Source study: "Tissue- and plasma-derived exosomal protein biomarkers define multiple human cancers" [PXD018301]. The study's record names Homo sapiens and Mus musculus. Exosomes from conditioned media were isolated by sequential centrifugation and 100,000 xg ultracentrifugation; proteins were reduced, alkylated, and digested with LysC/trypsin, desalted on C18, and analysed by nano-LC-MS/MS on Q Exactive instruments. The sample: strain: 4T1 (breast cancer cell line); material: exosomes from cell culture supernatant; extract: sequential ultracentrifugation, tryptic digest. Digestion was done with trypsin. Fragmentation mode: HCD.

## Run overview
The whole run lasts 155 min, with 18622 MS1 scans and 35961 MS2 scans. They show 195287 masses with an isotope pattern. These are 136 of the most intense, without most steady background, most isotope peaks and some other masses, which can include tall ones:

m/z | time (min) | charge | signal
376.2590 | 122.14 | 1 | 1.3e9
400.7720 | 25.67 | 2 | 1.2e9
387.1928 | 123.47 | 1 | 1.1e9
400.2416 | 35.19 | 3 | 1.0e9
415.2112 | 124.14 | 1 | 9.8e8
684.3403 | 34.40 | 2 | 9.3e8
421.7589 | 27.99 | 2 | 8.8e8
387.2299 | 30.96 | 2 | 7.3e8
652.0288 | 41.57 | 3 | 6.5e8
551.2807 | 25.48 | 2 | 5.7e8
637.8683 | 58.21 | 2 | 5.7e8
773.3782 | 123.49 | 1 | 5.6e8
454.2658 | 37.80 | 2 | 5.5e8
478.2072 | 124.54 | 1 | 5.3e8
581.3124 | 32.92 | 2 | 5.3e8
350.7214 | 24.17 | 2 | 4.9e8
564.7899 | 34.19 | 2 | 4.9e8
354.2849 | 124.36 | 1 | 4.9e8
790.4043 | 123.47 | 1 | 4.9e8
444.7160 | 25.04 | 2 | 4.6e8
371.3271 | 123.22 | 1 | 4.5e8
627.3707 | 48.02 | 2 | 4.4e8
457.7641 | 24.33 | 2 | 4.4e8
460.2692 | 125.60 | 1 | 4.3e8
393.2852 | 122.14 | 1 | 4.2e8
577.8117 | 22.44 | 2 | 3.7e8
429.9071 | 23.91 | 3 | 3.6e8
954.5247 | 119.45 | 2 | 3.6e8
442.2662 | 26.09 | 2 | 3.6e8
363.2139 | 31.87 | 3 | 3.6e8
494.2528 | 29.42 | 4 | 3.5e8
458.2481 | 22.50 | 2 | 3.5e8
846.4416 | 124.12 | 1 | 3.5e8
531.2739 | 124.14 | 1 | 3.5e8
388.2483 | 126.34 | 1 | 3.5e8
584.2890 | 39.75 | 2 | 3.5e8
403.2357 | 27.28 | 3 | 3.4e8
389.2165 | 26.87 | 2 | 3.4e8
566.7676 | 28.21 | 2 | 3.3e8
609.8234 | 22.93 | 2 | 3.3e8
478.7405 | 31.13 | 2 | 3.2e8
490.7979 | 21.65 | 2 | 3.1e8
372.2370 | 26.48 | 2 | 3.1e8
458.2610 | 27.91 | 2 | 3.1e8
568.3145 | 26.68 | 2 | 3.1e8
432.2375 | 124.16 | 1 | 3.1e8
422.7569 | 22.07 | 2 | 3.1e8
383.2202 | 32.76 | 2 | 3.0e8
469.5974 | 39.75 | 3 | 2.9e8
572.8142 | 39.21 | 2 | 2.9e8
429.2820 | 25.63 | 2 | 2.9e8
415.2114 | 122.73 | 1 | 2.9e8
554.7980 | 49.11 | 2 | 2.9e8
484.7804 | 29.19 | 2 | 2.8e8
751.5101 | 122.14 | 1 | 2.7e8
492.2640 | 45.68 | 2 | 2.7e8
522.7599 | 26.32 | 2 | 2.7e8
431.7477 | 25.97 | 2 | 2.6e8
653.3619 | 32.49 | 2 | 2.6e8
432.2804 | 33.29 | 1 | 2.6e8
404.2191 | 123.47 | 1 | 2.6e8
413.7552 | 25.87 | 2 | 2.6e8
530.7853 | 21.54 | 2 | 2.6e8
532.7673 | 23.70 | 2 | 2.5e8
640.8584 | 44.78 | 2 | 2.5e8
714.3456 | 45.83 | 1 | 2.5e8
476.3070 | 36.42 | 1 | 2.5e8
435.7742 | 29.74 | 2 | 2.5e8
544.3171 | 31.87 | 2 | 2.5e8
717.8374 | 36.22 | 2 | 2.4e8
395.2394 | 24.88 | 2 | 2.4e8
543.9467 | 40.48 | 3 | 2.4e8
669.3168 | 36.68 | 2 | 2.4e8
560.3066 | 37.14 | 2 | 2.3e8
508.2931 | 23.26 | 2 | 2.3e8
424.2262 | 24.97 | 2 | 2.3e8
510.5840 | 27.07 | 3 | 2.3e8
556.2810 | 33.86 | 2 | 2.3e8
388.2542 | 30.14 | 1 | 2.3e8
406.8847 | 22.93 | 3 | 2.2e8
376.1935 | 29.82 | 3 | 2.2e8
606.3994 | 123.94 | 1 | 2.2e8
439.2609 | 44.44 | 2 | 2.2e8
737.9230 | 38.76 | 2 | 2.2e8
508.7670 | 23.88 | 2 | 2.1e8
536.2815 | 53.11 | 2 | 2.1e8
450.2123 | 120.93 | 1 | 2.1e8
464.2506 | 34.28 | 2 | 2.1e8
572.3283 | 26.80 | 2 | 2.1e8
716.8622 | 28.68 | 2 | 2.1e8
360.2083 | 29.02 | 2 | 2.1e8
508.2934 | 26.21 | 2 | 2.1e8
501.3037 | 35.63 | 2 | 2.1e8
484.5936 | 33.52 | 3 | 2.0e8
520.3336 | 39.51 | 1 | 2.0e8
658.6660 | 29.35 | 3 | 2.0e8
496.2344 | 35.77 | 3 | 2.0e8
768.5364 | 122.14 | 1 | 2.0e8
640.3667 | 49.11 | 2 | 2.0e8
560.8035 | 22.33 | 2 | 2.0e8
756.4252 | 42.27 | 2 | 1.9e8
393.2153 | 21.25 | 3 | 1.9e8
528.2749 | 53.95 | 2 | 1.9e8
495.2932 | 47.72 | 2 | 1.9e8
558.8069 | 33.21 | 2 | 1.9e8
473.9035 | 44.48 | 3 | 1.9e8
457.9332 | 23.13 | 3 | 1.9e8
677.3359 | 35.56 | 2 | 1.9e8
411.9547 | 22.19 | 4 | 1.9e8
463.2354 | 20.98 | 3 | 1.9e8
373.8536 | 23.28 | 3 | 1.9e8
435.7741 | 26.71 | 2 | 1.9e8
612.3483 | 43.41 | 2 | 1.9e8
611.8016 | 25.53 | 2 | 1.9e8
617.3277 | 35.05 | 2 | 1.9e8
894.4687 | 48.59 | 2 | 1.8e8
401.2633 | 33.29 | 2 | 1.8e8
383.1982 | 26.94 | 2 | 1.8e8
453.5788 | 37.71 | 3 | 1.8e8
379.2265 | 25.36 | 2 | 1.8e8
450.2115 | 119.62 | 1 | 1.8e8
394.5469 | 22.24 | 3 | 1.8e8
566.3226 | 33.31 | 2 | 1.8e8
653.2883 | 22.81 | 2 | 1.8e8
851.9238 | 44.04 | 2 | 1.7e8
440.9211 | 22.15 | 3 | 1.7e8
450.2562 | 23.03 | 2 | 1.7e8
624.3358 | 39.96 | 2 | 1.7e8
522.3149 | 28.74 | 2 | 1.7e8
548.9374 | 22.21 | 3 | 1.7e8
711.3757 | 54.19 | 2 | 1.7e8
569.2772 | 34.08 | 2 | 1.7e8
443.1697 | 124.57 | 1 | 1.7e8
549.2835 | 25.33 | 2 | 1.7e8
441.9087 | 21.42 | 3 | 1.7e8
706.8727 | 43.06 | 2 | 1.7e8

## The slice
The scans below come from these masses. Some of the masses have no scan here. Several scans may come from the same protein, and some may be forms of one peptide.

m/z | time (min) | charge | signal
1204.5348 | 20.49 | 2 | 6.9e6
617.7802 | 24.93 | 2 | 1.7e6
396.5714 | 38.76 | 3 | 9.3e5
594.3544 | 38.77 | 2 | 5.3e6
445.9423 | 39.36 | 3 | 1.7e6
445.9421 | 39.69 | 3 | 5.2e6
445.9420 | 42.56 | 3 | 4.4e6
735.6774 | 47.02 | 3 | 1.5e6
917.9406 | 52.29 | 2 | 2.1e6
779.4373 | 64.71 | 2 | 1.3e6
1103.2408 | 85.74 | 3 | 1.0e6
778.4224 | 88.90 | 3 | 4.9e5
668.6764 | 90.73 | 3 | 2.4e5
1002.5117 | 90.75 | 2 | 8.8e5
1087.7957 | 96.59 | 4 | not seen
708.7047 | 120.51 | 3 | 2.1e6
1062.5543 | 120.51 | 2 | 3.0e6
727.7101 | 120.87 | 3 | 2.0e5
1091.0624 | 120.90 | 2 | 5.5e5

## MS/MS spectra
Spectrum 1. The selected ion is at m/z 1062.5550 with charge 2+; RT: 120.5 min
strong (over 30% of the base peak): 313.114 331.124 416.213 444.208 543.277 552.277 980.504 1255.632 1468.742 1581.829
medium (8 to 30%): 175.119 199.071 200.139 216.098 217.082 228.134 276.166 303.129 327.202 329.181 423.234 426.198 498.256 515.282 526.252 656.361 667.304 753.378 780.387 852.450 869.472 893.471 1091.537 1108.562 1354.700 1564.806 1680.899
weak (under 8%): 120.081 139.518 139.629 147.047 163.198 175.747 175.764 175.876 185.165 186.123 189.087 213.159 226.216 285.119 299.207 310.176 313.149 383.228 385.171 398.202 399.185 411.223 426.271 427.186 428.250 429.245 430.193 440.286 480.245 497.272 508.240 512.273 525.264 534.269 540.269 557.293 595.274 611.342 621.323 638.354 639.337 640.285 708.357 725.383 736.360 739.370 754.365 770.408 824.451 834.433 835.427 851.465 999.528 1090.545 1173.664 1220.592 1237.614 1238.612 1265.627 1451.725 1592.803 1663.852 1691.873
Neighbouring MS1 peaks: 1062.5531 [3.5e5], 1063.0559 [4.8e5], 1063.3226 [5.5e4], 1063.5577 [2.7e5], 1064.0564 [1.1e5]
Peptide call: DTNLVLNVFQSLLDEFTR
Reliability: 99%
Peak assignments:
444.208,b4
331.124,b3
1255.632,y10
1581.829,y13
1468.742,y12
552.277,y4
543.277,b5
980.504,y8
313.114,b3-18
416.213,a4
1354.700,y11
667.304,y5
1108.562,y9
780.387,y6
423.234,y3
327.202,internal NLV
1680.899,y14
228.134,internal NL
869.472,b8
199.071,b2-18
893.471,y7
175.119,y1
526.252,b5-17
217.082,b2
656.361,b6
200.139,internal NL-28
276.166,y2
753.378,b7-17
1091.537,y9-17
329.181,internal TNL
515.282,a5
216.098,internal TN
1564.806,y13-17
426.198,b4-18
852.450,b8-17
303.129,a3
525.264,b5-18
770.408,b7
1451.725,y12-17
213.159,internal LV
639.337,b6-17
428.250,internal TNLV
1090.545,y9-18
638.354,b6-18
120.081,imm F
427.186,b4-17
189.087,a2
534.269,y4-18
185.165,internal LV-28
1238.612,y10-17
1237.614,y10-18
851.465,b8-18
440.286,internal NLVL
426.271,internal VLNV

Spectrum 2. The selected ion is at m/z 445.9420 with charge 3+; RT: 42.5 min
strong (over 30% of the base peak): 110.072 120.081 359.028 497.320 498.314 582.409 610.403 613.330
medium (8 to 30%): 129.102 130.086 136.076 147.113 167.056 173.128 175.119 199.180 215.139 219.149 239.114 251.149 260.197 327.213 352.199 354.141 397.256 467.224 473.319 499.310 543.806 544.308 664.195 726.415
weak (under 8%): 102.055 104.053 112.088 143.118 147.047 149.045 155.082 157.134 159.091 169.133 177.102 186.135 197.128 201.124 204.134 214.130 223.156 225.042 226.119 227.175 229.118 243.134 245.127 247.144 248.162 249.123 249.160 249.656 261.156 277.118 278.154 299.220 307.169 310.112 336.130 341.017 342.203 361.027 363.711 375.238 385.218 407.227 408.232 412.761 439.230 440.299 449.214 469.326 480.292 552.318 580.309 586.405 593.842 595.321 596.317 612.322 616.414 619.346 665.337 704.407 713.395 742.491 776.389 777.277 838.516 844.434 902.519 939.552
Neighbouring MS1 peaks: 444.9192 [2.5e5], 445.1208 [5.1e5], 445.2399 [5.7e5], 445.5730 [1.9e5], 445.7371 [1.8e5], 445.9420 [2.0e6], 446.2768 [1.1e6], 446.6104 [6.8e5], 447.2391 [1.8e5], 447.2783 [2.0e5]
Peptide call: (+57.02)-RILGLLDTHLK
Reliability: 85%
Peak assignments:
497.320,b4
610.403,b5
613.330,y5
582.409,a5
110.072,imm H
354.141,internal DTH
726.415,y6
129.102,y1-18
147.113,y1
467.224,internal LDTH
327.213,b2
130.086,y1-17
397.256,y3
260.197,y2
352.199,internal THL
336.130,internal DTH-18
595.321,y5-18
469.326,a4
249.160,b4^2
440.299,b3
363.711,y6^2
299.220,a2
838.516,b7
480.292,b4-17
112.088,imm R-17
214.130,b1
249.656,y4^2
342.203,internal LLD
186.135,a1
307.169,y5^2

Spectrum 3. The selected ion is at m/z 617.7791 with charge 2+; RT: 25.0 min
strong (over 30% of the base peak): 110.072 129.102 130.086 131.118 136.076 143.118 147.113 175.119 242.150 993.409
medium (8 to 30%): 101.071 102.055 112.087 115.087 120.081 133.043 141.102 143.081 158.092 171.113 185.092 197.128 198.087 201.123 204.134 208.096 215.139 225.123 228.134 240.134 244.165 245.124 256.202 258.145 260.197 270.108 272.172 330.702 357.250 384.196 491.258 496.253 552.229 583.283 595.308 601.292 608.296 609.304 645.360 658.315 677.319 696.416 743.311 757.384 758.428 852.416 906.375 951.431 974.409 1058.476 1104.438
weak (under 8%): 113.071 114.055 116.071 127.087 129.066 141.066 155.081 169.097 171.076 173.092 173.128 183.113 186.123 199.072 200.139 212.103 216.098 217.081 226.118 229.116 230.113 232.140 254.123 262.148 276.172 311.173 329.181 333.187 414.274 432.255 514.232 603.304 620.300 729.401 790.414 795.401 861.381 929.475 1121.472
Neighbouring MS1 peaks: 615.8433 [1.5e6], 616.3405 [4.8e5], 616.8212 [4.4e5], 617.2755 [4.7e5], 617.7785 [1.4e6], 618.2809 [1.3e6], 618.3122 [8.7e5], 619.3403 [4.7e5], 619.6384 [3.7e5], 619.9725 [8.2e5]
Peptide call: IQSYC(+57.02)SYTGR
Reliability: 99%
Peak assignments:
993.409,y8
136.076,imm Y
175.119,y1
242.150,b2
743.311,y6
583.283,y5
906.375,y7
225.123,b2-17
101.071,imm Q
133.043,imm C(cam)
552.229,y9-18^2
158.092,y1-17
1104.438,y9-17
112.087,imm R-17
496.253,y4
311.173,b3-18
1121.472,y9
232.140,y2
329.181,b3
333.187,y3

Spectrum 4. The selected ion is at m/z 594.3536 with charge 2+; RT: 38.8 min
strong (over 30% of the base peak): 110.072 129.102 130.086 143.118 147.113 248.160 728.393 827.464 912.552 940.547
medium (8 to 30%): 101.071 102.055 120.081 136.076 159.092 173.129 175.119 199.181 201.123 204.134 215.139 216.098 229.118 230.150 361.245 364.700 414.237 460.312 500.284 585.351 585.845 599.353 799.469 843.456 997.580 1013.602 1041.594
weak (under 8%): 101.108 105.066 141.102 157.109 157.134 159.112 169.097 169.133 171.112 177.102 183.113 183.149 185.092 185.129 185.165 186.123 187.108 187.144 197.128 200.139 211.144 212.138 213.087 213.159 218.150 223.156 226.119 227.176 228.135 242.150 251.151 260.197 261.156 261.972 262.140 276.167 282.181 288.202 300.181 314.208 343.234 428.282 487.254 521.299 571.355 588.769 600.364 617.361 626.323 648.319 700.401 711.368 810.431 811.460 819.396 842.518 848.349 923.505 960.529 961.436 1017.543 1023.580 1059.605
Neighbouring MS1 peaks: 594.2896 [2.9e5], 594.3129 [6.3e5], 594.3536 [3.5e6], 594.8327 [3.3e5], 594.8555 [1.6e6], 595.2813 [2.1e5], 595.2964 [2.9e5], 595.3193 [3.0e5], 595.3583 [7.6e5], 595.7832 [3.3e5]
Peptide call: RETLVEVLTK
Reliability: 99%
Peak assignments:
728.393,b6
827.464,b7
248.160,y2
147.113,y1
129.102,y1-18
940.547,b8
130.086,y1-17
912.552,a8
230.150,y2-18
201.123,internal VE-28
361.245,y3
585.351,precursor-18^2
599.353,b5
585.845,precursor-17^2
799.469,a7
1041.594,b9
102.055,imm E
215.139,internal TL
460.312,y4
229.118,internal VE
364.700,b6^2
500.284,b4
1013.602,a9
414.237,b7^2
700.401,a6
1023.580,b9-18
197.128,internal TL-18
185.165,internal LV-28
521.299,b9^2
711.368,b6-17
187.144,internal TL-28
213.159,internal LV
571.355,a5
810.431,b7-17
101.108,imm K
343.234,y3-18
300.181,b5^2
314.208,internal TLV

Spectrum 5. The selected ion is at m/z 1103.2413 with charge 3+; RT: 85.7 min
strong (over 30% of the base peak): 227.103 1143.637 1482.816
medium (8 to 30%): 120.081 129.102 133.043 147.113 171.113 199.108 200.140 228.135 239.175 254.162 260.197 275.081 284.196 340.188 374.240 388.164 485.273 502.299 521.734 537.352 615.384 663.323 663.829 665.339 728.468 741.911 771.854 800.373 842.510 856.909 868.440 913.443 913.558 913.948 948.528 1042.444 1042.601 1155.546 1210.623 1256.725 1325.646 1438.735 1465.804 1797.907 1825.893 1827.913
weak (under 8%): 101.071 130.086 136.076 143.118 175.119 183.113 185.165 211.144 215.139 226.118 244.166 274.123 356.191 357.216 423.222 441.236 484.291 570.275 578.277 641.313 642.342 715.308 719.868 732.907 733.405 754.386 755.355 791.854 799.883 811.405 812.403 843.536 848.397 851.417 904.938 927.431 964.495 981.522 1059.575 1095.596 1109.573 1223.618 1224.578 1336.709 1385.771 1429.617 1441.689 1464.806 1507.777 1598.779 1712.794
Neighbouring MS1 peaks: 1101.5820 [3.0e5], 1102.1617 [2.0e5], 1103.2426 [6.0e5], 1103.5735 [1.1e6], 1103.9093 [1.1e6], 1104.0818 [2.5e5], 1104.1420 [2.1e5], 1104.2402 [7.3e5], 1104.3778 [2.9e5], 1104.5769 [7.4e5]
Peptide call: GLLPRPQADFDDLC(+57.02)NLPELTEANLLQNLK
Reliability: 99%
Peak assignments:
1482.816,y13
227.103,internal PE
1143.637,y10
741.911,y13^2
1325.646,b12
913.948,b16^2 isotope
275.081,internal C(+57.02)N
615.384,y5
502.299,y4
1438.735,b13
842.510,y7
340.188,internal LPE
374.240,y3
133.043,imm C(cam)
388.164,internal LC(+57.02)N
913.558,y8
1256.725,y11
1825.893,b16
913.443,b16^2
147.113,y1
1042.601,y9
199.108,internal PE-28
948.528,b9
1210.623,b11
120.081,imm F
663.829,b12^2 isotope
663.323,b12^2
1465.804,y13-17
856.909,b15^2
728.468,y6
171.113,b2
1797.907,a16
254.162,internal PR
200.140,internal NL-28
537.352,b5
129.102,y1-18
485.273,y4-17
284.196,b3
665.339,internal PRPQAD
260.197,y2
228.135,internal NL
143.118,a2
1712.794,b15
719.868,b13^2
848.397,b15-17^2
1385.771,y12
130.086,y1-17
441.236,internal PELT
799.883,b14^2
641.313,internal PELTEA
733.405,y13-17^2
1095.596,b10
732.907,y13-18^2
484.291,y4-18
904.938,b16-17^2
226.118,internal PQ
570.275,internal PELTE
1464.806,y13-18
211.144,internal LP
101.071,imm Q
357.216,y3-17
274.123,internal LC(+57.02)
1598.779,b14
356.191,internal LQN
215.139,internal LT

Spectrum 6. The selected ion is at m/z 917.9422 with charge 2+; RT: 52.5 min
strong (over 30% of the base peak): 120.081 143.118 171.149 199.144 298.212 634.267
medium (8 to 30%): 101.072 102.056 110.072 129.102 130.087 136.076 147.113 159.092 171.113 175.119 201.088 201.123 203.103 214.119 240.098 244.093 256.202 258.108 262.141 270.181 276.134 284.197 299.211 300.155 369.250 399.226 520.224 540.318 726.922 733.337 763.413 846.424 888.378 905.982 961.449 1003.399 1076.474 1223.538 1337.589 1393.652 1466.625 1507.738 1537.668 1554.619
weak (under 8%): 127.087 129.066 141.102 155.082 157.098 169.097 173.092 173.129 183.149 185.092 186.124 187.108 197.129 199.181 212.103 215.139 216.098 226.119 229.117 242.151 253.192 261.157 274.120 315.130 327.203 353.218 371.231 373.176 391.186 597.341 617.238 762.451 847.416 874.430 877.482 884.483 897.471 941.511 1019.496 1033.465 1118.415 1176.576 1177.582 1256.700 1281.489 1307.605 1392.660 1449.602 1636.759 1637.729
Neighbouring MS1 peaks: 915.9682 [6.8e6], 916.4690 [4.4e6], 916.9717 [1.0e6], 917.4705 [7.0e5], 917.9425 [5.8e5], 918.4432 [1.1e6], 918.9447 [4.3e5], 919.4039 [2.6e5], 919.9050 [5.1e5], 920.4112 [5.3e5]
Peptide call: VVVAENFDDIVNEEDK
Reliability: 99%
Peak assignments:
199.144,b2
171.149,a2
143.118,internal VA-28
120.081,imm F
634.267,y5
298.212,b3
129.102,y1-18
733.337,y6
1076.474,y9
171.113,internal VA
1337.589,y11
147.113,y1
1223.538,y10
1537.668,y13
300.155,internal VAE
244.093,internal EN
961.449,y8
846.424,y7
130.087,y1-17
214.119,internal VN
102.056,imm E
201.123,internal DI-28
262.141,y2
270.181,internal VVA
399.226,internal VVAE
1466.625,y12
201.088,internal AE
369.250,b4
520.224,y4
391.186,y3
327.203,internal IVN
315.130,internal AEN
186.124,internal VN-28
617.238,y5-17
373.176,y3-18
216.098,internal EN-28
229.117,internal DI
173.092,internal AE-28
1449.602,y12-17
874.430,b8

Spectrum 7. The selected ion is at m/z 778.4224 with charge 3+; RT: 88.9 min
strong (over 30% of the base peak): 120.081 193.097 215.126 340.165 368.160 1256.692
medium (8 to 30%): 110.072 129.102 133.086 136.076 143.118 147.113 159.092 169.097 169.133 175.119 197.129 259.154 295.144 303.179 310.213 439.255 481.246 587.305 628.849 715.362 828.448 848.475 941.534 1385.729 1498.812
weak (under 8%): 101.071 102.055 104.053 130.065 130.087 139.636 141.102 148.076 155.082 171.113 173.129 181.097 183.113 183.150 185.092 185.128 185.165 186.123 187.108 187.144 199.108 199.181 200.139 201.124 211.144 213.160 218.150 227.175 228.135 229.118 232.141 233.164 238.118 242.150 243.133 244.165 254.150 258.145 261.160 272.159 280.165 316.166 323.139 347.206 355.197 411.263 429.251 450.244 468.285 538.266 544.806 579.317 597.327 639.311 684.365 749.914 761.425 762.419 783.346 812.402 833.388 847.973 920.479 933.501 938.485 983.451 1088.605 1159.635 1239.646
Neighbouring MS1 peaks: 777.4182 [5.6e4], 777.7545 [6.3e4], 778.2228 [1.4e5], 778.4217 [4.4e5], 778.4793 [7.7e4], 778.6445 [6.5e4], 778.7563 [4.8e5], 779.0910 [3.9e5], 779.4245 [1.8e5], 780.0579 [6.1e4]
Peptide call: (+57.02)-YFLGTPVLEPAFIIQHFAGR
Reliability: 75%
Peak assignments:
340.165,a2
193.097,a1
1256.692,y11
368.160,b2
120.081,imm F
197.129,internal PV
169.133,internal PV-28
136.076,imm Y
110.072,imm H
439.255,internal PVLE
628.849,y11^2
310.213,internal PVL
1385.729,y12
303.179,y3
828.448,y7
587.305,y5
169.097,internal PA
143.118,internal LG-28
848.475,y15^2 isotope
481.246,b3
175.119,y1
715.362,y6
1498.812,y13
941.534,y8
847.973,y15^2
101.071,imm Q
102.055,imm E
1088.605,y9
243.133,internal LE
233.164,internal FL-28
141.102,internal PA-28
450.244,y4
316.166,internal PAF
261.160,internal FL
1159.635,y10
538.266,b4
411.263,internal TPVL
171.113,internal LG
933.501,b16-18^2
185.165,internal VL-28
242.150,internal IQ
254.150,internal LGT-18
213.160,internal VL
684.365,y12-18^2
544.806,y9^2
749.914,y13^2
429.251,internal PAFI
227.175,internal II
199.108,internal TP
199.181,internal II-28
355.197,internal GTPV
232.141,y2
181.097,internal TP-18
272.159,internal LGT
639.311,b5

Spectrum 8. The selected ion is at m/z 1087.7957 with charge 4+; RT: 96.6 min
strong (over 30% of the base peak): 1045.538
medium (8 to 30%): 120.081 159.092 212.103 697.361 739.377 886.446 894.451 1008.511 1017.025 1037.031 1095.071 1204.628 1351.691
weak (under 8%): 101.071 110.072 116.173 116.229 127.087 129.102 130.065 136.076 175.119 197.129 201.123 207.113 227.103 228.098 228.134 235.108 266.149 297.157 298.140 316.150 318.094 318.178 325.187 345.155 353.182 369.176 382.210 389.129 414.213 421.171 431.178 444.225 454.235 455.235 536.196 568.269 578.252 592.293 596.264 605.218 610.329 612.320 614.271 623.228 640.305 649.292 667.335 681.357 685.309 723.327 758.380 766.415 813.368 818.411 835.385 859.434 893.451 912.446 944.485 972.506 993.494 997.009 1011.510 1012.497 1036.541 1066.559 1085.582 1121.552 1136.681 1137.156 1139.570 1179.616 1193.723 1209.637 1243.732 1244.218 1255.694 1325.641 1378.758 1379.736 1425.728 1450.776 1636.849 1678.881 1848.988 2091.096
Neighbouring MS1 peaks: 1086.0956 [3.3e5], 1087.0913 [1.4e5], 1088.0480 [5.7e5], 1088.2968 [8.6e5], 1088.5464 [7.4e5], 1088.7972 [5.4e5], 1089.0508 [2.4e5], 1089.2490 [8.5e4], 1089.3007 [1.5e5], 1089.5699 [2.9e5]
Peptide call: GSTPEAAAQVVQWVSFADSDIVPPASTWVFPTLGIMHH(+57.02)NK
Reliability: 25%
Alternatives: GSTPEAAAQVVQWVSFADSDIVPPASTWVFPTLGIMHHNK(+57.02), probability 5%
Localization is not certain.
Peak assignments (first sequence):
1045.538,y18^2
120.081,imm F
1204.628,y10
159.092,imm W
697.361,y18^3
1351.691,y11
1095.071,y19^2
1008.511,y27^3
1037.031,y18-17^2
893.451,y7
592.293,y4
912.446,b10
389.129,internal ADSD
667.335,y11-18^2
298.140,internal PEA
1011.510,b11
353.182,internal PPAS
228.134,internal QV
455.235,y3
1139.570,b12
235.108,internal SF
1036.541,y18-18^2
227.103,internal PE
129.102,y1-18
997.009,y17^2
101.071,imm Q
414.213,internal VQW
421.171,internal SFAD
266.149,internal PPA
1636.849,y13
568.269,internal PEAAAQ
640.305,internal PPASTW
614.271,b7
318.094,internal DSD
596.264,b7-18
723.327,y5
813.368,b9
1450.776,y12
228.098,b3-18
685.309,b8
431.178,internal DSDI
993.494,b11-18
1325.641,b13
207.113,internal SF-28
369.176,internal PEAA
1121.552,b12-18
197.129,internal VP
316.150,internal SDI
110.072,imm H

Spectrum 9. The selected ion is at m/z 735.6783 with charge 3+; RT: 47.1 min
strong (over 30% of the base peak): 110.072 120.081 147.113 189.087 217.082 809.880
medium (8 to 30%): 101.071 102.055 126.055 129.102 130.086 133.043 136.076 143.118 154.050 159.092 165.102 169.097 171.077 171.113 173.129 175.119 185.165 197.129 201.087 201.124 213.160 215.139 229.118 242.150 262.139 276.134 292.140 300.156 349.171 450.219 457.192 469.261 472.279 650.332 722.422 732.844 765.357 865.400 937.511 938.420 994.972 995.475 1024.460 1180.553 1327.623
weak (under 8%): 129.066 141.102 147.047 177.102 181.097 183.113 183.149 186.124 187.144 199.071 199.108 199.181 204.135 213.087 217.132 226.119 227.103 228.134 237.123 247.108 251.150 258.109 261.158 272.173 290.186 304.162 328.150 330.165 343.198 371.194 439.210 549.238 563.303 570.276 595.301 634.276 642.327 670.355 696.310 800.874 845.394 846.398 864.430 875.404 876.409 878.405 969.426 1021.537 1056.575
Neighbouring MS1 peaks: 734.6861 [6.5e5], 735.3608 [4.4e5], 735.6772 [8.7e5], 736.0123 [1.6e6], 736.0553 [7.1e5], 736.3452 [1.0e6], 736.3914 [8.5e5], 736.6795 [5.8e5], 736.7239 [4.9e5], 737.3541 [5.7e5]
Peptide call: SELGAEPGHFGVC(+57.02)VDSLTSDK
Reliability: 99%
Peak assignments:
217.082,b2
189.087,a2
809.880,y15^2
120.081,imm F
110.072,imm H
147.113,y1
129.102,y1-18
1180.553,y11
171.113,internal LG
130.086,y1-17
102.055,imm E
650.332,y6
450.219,y4
1327.623,y12
201.124,internal SL
242.150,internal LGA
349.171,y3
995.475,y19^2 isotope
262.139,y2
1024.460,y9
173.129,internal SL-28
765.357,y7
101.071,internal GA-28
143.118,internal LG-28
197.129,internal LT-18
292.140,internal PGH
215.139,internal LT
865.400,y16-18^2
732.844,y13^2
300.156,internal ELG
994.972,y19^2
133.043,imm C(cam)
201.087,internal AE
187.144,internal LT-28
129.066,internal GA
864.430,y8
330.165,b3
595.301,internal PGHFGV
199.108,internal EP-28
227.103,internal EP
371.194,internal ELGA
439.210,internal PGHF
258.109,internal GAE
800.874,y15-18^2
183.113,internal SL-18
199.071,b2-18
878.405,b9
563.303,y5

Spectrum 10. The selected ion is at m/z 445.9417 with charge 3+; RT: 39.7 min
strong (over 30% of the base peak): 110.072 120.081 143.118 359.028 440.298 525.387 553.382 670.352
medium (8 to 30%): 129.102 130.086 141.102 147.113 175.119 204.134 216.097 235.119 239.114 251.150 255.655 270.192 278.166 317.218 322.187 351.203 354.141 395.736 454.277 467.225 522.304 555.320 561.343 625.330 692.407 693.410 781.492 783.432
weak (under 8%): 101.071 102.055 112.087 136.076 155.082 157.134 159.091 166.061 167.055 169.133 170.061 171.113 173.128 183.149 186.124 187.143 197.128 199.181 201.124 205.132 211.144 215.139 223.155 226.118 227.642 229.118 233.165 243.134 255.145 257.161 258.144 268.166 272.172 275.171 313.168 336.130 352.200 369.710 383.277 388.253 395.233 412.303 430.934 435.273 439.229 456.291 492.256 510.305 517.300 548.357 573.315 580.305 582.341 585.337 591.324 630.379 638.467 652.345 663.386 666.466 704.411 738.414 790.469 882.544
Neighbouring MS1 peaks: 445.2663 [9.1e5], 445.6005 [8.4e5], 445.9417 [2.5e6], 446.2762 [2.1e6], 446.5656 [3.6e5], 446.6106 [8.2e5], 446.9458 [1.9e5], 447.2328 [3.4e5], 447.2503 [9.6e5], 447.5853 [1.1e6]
Peptide call: none found

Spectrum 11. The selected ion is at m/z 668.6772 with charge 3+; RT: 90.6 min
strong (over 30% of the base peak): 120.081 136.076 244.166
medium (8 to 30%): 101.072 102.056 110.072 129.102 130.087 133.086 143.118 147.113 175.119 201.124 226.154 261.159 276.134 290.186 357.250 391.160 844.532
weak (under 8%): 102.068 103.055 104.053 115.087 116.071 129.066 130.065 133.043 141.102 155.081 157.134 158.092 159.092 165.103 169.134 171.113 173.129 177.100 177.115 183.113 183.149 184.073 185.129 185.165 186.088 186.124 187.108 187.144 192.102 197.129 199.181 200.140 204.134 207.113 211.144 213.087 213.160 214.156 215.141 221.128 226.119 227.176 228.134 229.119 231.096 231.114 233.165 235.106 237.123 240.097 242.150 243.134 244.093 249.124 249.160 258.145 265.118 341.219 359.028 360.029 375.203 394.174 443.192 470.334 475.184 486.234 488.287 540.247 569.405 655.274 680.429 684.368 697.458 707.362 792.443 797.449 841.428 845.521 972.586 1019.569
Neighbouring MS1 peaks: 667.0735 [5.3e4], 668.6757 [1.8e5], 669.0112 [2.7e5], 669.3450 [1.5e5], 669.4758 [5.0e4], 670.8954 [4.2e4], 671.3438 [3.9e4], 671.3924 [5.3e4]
Peptide call: YTFQDFTEQFQVLLPK
Reliability: 99%
Peak assignments:
120.081,imm F
244.166,y2
136.076,imm Y
129.102,y1-18
147.113,y1
102.056,imm E
101.072,imm Q
357.250,y3
130.087,y1-17
226.154,y2-18
391.160,internal FQD
844.532,y7
237.123,a2
569.405,y5
470.334,y4
265.118,b2
341.219,internal QVL
375.203,internal FQV
655.274,b5
697.458,y6
394.174,b3-18
540.247,b4
488.287,internal FQVL
972.586,y8
680.429,y6-17

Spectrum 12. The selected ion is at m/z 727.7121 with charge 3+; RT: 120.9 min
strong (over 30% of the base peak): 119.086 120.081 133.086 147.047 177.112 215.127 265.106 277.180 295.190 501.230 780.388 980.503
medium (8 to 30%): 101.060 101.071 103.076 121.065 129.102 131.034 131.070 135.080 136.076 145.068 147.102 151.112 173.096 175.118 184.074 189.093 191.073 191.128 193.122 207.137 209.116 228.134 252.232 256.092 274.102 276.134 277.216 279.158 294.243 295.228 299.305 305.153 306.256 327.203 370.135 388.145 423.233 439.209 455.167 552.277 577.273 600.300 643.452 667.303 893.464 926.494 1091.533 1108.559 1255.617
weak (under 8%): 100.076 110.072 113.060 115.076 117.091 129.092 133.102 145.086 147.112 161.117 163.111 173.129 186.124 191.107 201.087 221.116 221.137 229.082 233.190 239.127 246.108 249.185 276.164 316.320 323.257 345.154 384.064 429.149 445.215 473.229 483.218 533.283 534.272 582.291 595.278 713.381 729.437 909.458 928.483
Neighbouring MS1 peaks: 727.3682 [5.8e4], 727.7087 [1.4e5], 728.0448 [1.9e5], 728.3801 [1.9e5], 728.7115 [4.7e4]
Relative to scan 1, this peptide measures about 57.02 Da heavier. The peaks in common include scan 1's y3, y4, y5, y6, y7, y8, y9 and y10. Shifted by that mass: scan 1's b2 to 274.102, b3 to 388.145, b4 to 501.230, b5 to 600.300, b6 to 713.381.
Peptide call: (+57.02)-DTNLVLNVFQSLLDEFTR
Reliability: 60%
Alternatives: D(+57.02)TNLVLNVFQSLLDEFTR, probability 15%
Localization is not certain.
Peak assignments (first sequence):
120.081,imm F
780.388,y6
501.230,b4
980.503,y8
667.303,y5
600.300,b5
388.145,b3
552.277,y4
926.494,b8
370.135,b3-18
1108.559,y9
327.203,internal NLV
256.092,b2-18
101.071,imm Q
893.464,y7
1091.533,y9-17
1255.617,y10
175.118,y1
423.233,y3
274.102,b2
483.218,b4-18
246.108,a2
713.381,b6
909.458,b8-17
582.291,b5-18
534.272,y4-18
276.164,y2

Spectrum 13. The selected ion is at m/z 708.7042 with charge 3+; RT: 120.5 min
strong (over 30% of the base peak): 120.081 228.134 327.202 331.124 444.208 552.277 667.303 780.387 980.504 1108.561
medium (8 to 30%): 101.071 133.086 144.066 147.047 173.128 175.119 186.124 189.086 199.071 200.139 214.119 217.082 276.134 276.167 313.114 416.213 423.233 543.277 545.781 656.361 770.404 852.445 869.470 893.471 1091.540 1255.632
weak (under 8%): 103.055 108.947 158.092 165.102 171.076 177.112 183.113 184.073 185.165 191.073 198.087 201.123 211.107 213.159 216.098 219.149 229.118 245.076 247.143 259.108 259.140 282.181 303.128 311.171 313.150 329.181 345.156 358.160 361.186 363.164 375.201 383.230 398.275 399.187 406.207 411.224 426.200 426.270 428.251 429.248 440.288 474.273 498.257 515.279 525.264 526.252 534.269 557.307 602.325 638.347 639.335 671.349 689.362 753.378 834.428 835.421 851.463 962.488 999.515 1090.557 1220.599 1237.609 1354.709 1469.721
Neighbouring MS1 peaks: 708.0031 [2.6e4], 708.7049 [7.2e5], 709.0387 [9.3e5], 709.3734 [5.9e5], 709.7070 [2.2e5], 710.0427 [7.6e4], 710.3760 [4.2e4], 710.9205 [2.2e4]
The same neutral mass as scan 1, in a different charge state and at about the same time. The peaks in common include that scan's y4, y5, y6, y7, y8, y9, y10 and y11.
Peptide call: DTNLVLNVFQSLLDEFTR
Reliability: 99%
Peak assignments:
780.387,y6
120.081,imm F
980.504,y8
667.303,y5
331.124,b3
444.208,b4
552.277,y4
228.134,internal NL
1108.561,y9
327.202,internal NLV
893.471,y7
1255.632,y10
313.114,b3-18
543.277,b5
869.470,b8
423.233,y3
1091.540,y9-17
175.119,y1
189.086,a2
199.071,b2-18
217.082,b2
276.134,internal FQ
416.213,a4
186.124,internal NV-28
200.139,internal NL-28
101.071,imm Q
214.119,internal NV
656.361,b6
852.445,b8-17
770.404,b7
276.167,y2
545.781,y9-18^2
173.128,internal SL-28
753.378,b7-17
198.087,internal TN-18
213.159,internal LV
216.098,internal TN
426.270,internal VLNV
1090.557,y9-18
526.252,b5-17
185.165,internal LV-28
201.123,internal SL
259.140,y2-17
345.156,internal FQS-18
361.186,internal NVF
525.264,b5-18
639.335,b6-17
303.128,a3
534.269,y4-18
1237.609,y10-18
329.181,internal TNL
426.200,b4-18
962.488,y8-18
406.207,y3-17
1354.709,y11
375.201,internal VFQ
229.118,internal LD
219.149,internal VF-28
440.288,internal NLVL
363.164,internal FQS
183.113,internal SL-18
515.279,a5
474.273,internal LNVF
638.347,b6-18
358.160,internal LDE
247.143,internal VF
158.092,y1-17
245.076,internal DE
428.251,internal TNLV
311.171,internal TNL-18
851.463,b8-18
999.515,b9-17

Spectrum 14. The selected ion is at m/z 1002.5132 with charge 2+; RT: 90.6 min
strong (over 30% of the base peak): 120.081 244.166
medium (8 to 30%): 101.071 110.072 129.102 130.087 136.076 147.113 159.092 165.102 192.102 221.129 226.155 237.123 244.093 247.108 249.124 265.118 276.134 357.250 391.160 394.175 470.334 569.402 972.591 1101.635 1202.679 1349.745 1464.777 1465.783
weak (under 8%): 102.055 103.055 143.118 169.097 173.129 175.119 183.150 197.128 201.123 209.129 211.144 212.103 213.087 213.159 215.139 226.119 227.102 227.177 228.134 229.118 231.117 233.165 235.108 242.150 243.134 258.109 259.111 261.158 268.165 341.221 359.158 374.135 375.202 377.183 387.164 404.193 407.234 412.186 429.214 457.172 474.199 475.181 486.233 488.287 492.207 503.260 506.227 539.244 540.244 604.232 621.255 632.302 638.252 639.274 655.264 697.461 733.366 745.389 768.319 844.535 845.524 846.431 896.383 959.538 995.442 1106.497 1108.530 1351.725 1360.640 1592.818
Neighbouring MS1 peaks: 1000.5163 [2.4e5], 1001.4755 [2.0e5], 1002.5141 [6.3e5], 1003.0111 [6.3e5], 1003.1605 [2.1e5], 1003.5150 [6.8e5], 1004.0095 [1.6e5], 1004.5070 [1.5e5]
Same neutral mass as scan 11, in a different charge state and at about the same time. Shared peaks include that scan's y1, y2, y3, y4, y5, y6, y7 and y8.
Peptide call: YTFQDFTEQFQVLLPK
Reliability: 99%
Peak assignments:
244.166,y2
120.081,imm F
357.250,y3
136.076,imm Y
276.134,internal FQ
391.160,internal FQD
247.108,b2-18
129.102,y1-18
147.113,y1
237.123,a2
265.118,b2
1202.679,y10
226.155,y2-18
244.093,internal QD
394.175,b3-18
101.071,imm Q
470.334,y4
1465.783,y12 isotope
1464.777,y12
1349.745,y11
972.591,y8
1101.635,y9
569.402,y5
221.129,internal TF-28
130.087,y1-17
249.124,internal TF
844.535,y7
697.461,y6
492.207,internal TFQD
211.144,internal LP
377.183,internal TFQ
183.150,internal LP-28
404.193,internal QFQ
228.134,internal QV
540.244,b4
213.159,internal VL
359.158,internal TEQ
341.221,internal QVL
375.202,internal FQV
488.287,internal FQVL
227.177,internal LL
506.227,internal FTEQ
102.055,imm E
638.252,b5-17
503.260,internal QFQV
412.186,b3
258.109,internal EQ

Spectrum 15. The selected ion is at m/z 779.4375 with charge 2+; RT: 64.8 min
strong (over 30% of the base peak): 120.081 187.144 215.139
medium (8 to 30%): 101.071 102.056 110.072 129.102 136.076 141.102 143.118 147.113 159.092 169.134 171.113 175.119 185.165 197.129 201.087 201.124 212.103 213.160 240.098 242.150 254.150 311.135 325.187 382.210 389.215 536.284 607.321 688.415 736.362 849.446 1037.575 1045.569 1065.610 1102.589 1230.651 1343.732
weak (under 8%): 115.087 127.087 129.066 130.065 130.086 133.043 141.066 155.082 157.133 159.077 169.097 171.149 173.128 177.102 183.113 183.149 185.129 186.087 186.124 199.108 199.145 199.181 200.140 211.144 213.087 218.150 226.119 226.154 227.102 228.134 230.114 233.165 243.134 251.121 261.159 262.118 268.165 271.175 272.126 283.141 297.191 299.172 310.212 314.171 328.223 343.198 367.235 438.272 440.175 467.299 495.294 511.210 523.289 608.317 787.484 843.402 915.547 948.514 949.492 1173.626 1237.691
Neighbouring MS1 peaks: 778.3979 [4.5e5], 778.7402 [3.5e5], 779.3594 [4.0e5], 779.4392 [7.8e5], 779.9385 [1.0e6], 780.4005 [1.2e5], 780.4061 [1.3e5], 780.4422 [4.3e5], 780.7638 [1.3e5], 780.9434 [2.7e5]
Peptide call: TILGAGPVLEAFGNAK
Reliability: 99%
Peak assignments:
187.144,a2
215.139,b2
120.081,imm F
1102.589,y11
1045.569,y10
1230.651,y13
849.446,y8
607.321,y6
736.362,y7
197.129,b2-18
171.113,internal LG
129.102,y1-18
536.284,y5
101.071,internal GA-28
147.113,y1
254.150,internal GPV
389.215,y4
325.187,internal AGPV
1343.732,y14
242.150,internal LGA
185.165,internal VL-28
143.118,internal LG-28
102.056,imm E
213.160,internal VL
201.124,y2-17
201.087,internal EA
495.294,b6-18
155.082,internal GP
1173.626,y12
310.212,b3-18
130.086,y1-17
186.087,internal NA
523.289,y10^2
299.172,internal LGAG
283.141,internal GAGP
200.140,y2-18
218.150,y2
226.119,internal AGP
367.235,b4-18
438.272,b5-18
314.171,internal LEA
129.066,internal GA
243.134,internal LE
948.514,y9
328.223,b3
127.087,internal GP-28

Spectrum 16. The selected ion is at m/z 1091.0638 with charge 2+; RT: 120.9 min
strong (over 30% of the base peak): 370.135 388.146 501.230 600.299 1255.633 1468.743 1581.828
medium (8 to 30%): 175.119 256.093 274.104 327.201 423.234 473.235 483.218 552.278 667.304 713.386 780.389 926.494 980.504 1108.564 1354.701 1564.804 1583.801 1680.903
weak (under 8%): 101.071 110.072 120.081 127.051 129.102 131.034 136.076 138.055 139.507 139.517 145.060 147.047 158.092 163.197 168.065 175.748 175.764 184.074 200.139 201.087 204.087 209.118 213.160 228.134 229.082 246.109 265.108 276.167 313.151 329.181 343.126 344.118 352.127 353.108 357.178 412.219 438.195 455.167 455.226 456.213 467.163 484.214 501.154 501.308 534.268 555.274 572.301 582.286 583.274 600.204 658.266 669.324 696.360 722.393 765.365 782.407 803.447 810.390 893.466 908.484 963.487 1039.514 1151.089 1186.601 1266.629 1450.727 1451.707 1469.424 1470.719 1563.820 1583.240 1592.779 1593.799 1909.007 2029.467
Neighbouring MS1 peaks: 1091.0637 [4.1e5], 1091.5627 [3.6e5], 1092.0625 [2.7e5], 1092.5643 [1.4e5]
Peptide call: D(+57.02)TNLVLNVFQSLLDEFTR
Reliability: 35%
Alternatives: (+57.02)-DTNLVLNVFQSLLDEFTR, probability 30%
Localization is not certain.
Peak assignments (first sequence):
501.230,b4
388.146,b3
1581.828,y13
1255.633,y10
1468.743,y12
370.135,b3-18
600.299,b5
552.278,y4
926.494,b8
980.504,y8
256.093,b2-18
1680.903,y14
1354.701,y11
667.304,y5
483.218,b4-18
1108.564,y9
780.389,y6
274.104,b2
423.234,y3
473.235,a4
713.386,b6
327.201,internal NLV
175.119,y1
1564.804,y13-17
120.081,imm F
145.060,a1
572.301,a5
893.466,y7
582.286,b5-18
276.167,y2
583.274,b5-17
228.134,internal NL
1451.707,y12-17
200.139,internal NL-28
246.109,a2
101.071,imm Q
213.160,internal LV
696.360,b6-17
534.268,y4-18
329.181,internal TNL
908.484,b8-18
1450.727,y12-18
963.487,y8-17
1563.820,y13-18
158.092,y1-17
782.407,y13-18^2

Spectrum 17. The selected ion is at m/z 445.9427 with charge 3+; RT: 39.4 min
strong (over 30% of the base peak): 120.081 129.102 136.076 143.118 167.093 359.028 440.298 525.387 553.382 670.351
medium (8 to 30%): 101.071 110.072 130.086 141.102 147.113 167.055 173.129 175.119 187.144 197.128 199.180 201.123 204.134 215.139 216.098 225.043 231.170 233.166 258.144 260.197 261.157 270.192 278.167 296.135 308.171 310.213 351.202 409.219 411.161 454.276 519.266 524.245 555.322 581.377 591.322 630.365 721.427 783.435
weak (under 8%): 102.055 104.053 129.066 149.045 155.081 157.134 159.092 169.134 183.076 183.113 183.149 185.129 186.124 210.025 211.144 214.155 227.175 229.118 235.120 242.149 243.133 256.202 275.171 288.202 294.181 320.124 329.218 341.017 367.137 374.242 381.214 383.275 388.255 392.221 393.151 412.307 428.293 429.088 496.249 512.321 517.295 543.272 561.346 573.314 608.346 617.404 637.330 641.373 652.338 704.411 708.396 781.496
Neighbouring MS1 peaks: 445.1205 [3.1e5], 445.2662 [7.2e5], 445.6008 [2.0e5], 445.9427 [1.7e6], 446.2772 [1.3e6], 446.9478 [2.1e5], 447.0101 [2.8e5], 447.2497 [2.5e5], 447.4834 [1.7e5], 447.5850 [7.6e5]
Peptide call: RILGLLDTH(+57.02)LK
Reliability: 90%
Peak assignments:
440.298,b4
553.382,b5
525.387,a5
670.351,y5
129.102,y1-18
147.113,y1
555.322,y4
411.161,internal DTH(+57.02)
783.435,y6
524.245,internal LDTH(+57.02)
110.072,imm H
130.086,y1-17
454.276,y3
260.197,y2
270.192,b2
409.219,internal TH(+57.02)L
278.167,y4^2
652.338,y5-18
781.496,b7
392.221,y6^2
393.151,internal DTH(+57.02)-18
383.275,b3

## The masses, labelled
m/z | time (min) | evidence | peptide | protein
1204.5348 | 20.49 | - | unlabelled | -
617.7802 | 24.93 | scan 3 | IQSYC(+57.02)SYTGR | Myo9b
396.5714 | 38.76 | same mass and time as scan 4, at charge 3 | RETLVEVLTK | Myo9b
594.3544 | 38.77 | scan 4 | RETLVEVLTK | Myo9b
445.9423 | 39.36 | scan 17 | RILGLLDTH(+57.02)LK | Eef1g
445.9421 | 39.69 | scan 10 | unlabelled | -
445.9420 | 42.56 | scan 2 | (+57.02)-RILGLLDTHLK | Eef1g
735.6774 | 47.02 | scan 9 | SELGAEPGHFGVC(+57.02)VDSLTSDK | Myo9b
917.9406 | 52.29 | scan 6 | VVVAENFDDIVNEEDK | Pdia3
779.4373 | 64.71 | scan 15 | TILGAGPVLEAFGNAK | Myo9b
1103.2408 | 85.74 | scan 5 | GLLPRPQADFDDLC(+57.02)NLPELTEANLLQNLK | Myo9b
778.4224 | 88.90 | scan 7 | (+57.02)-YFLGTPVLEPAFIIQHFAGR (uncertain) | Myo9b, if the peptide is right
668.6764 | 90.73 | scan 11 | YTFQDFTEQFQVLLPK | Myo9b
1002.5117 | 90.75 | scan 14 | YTFQDFTEQFQVLLPK | Myo9b
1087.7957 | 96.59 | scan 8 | GSTPEAAAQVVQWVSFADSDIVPPASTWVFPTLGIMHH(+57.02)NK (only a guess) | Eef1g, if the peptide is right
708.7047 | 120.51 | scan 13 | DTNLVLNVFQSLLDEFTR | Myo9b
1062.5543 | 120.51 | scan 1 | DTNLVLNVFQSLLDEFTR | Myo9b
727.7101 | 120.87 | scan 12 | (+57.02)-DTNLVLNVFQSLLDEFTR (uncertain) | Myo9b, if the peptide is right
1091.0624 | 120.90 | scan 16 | D(+57.02)TNLVLNVFQSLLDEFTR (only a guess) | Myo9b, if the peptide is right

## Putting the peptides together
- Scans 1, 3, 4, 5, 9, 11, 13, 14 and 15: 7 peptides of Unconventional myosin-IXb (Myo9b, Q9QY06). These scans cover residues 139-167, 271-286, 446-455, 893-908, 1543-1560, 1635-1644 and 1647-1667 of its 2114 residues. Scans 7, 12 and 16 may belong here too.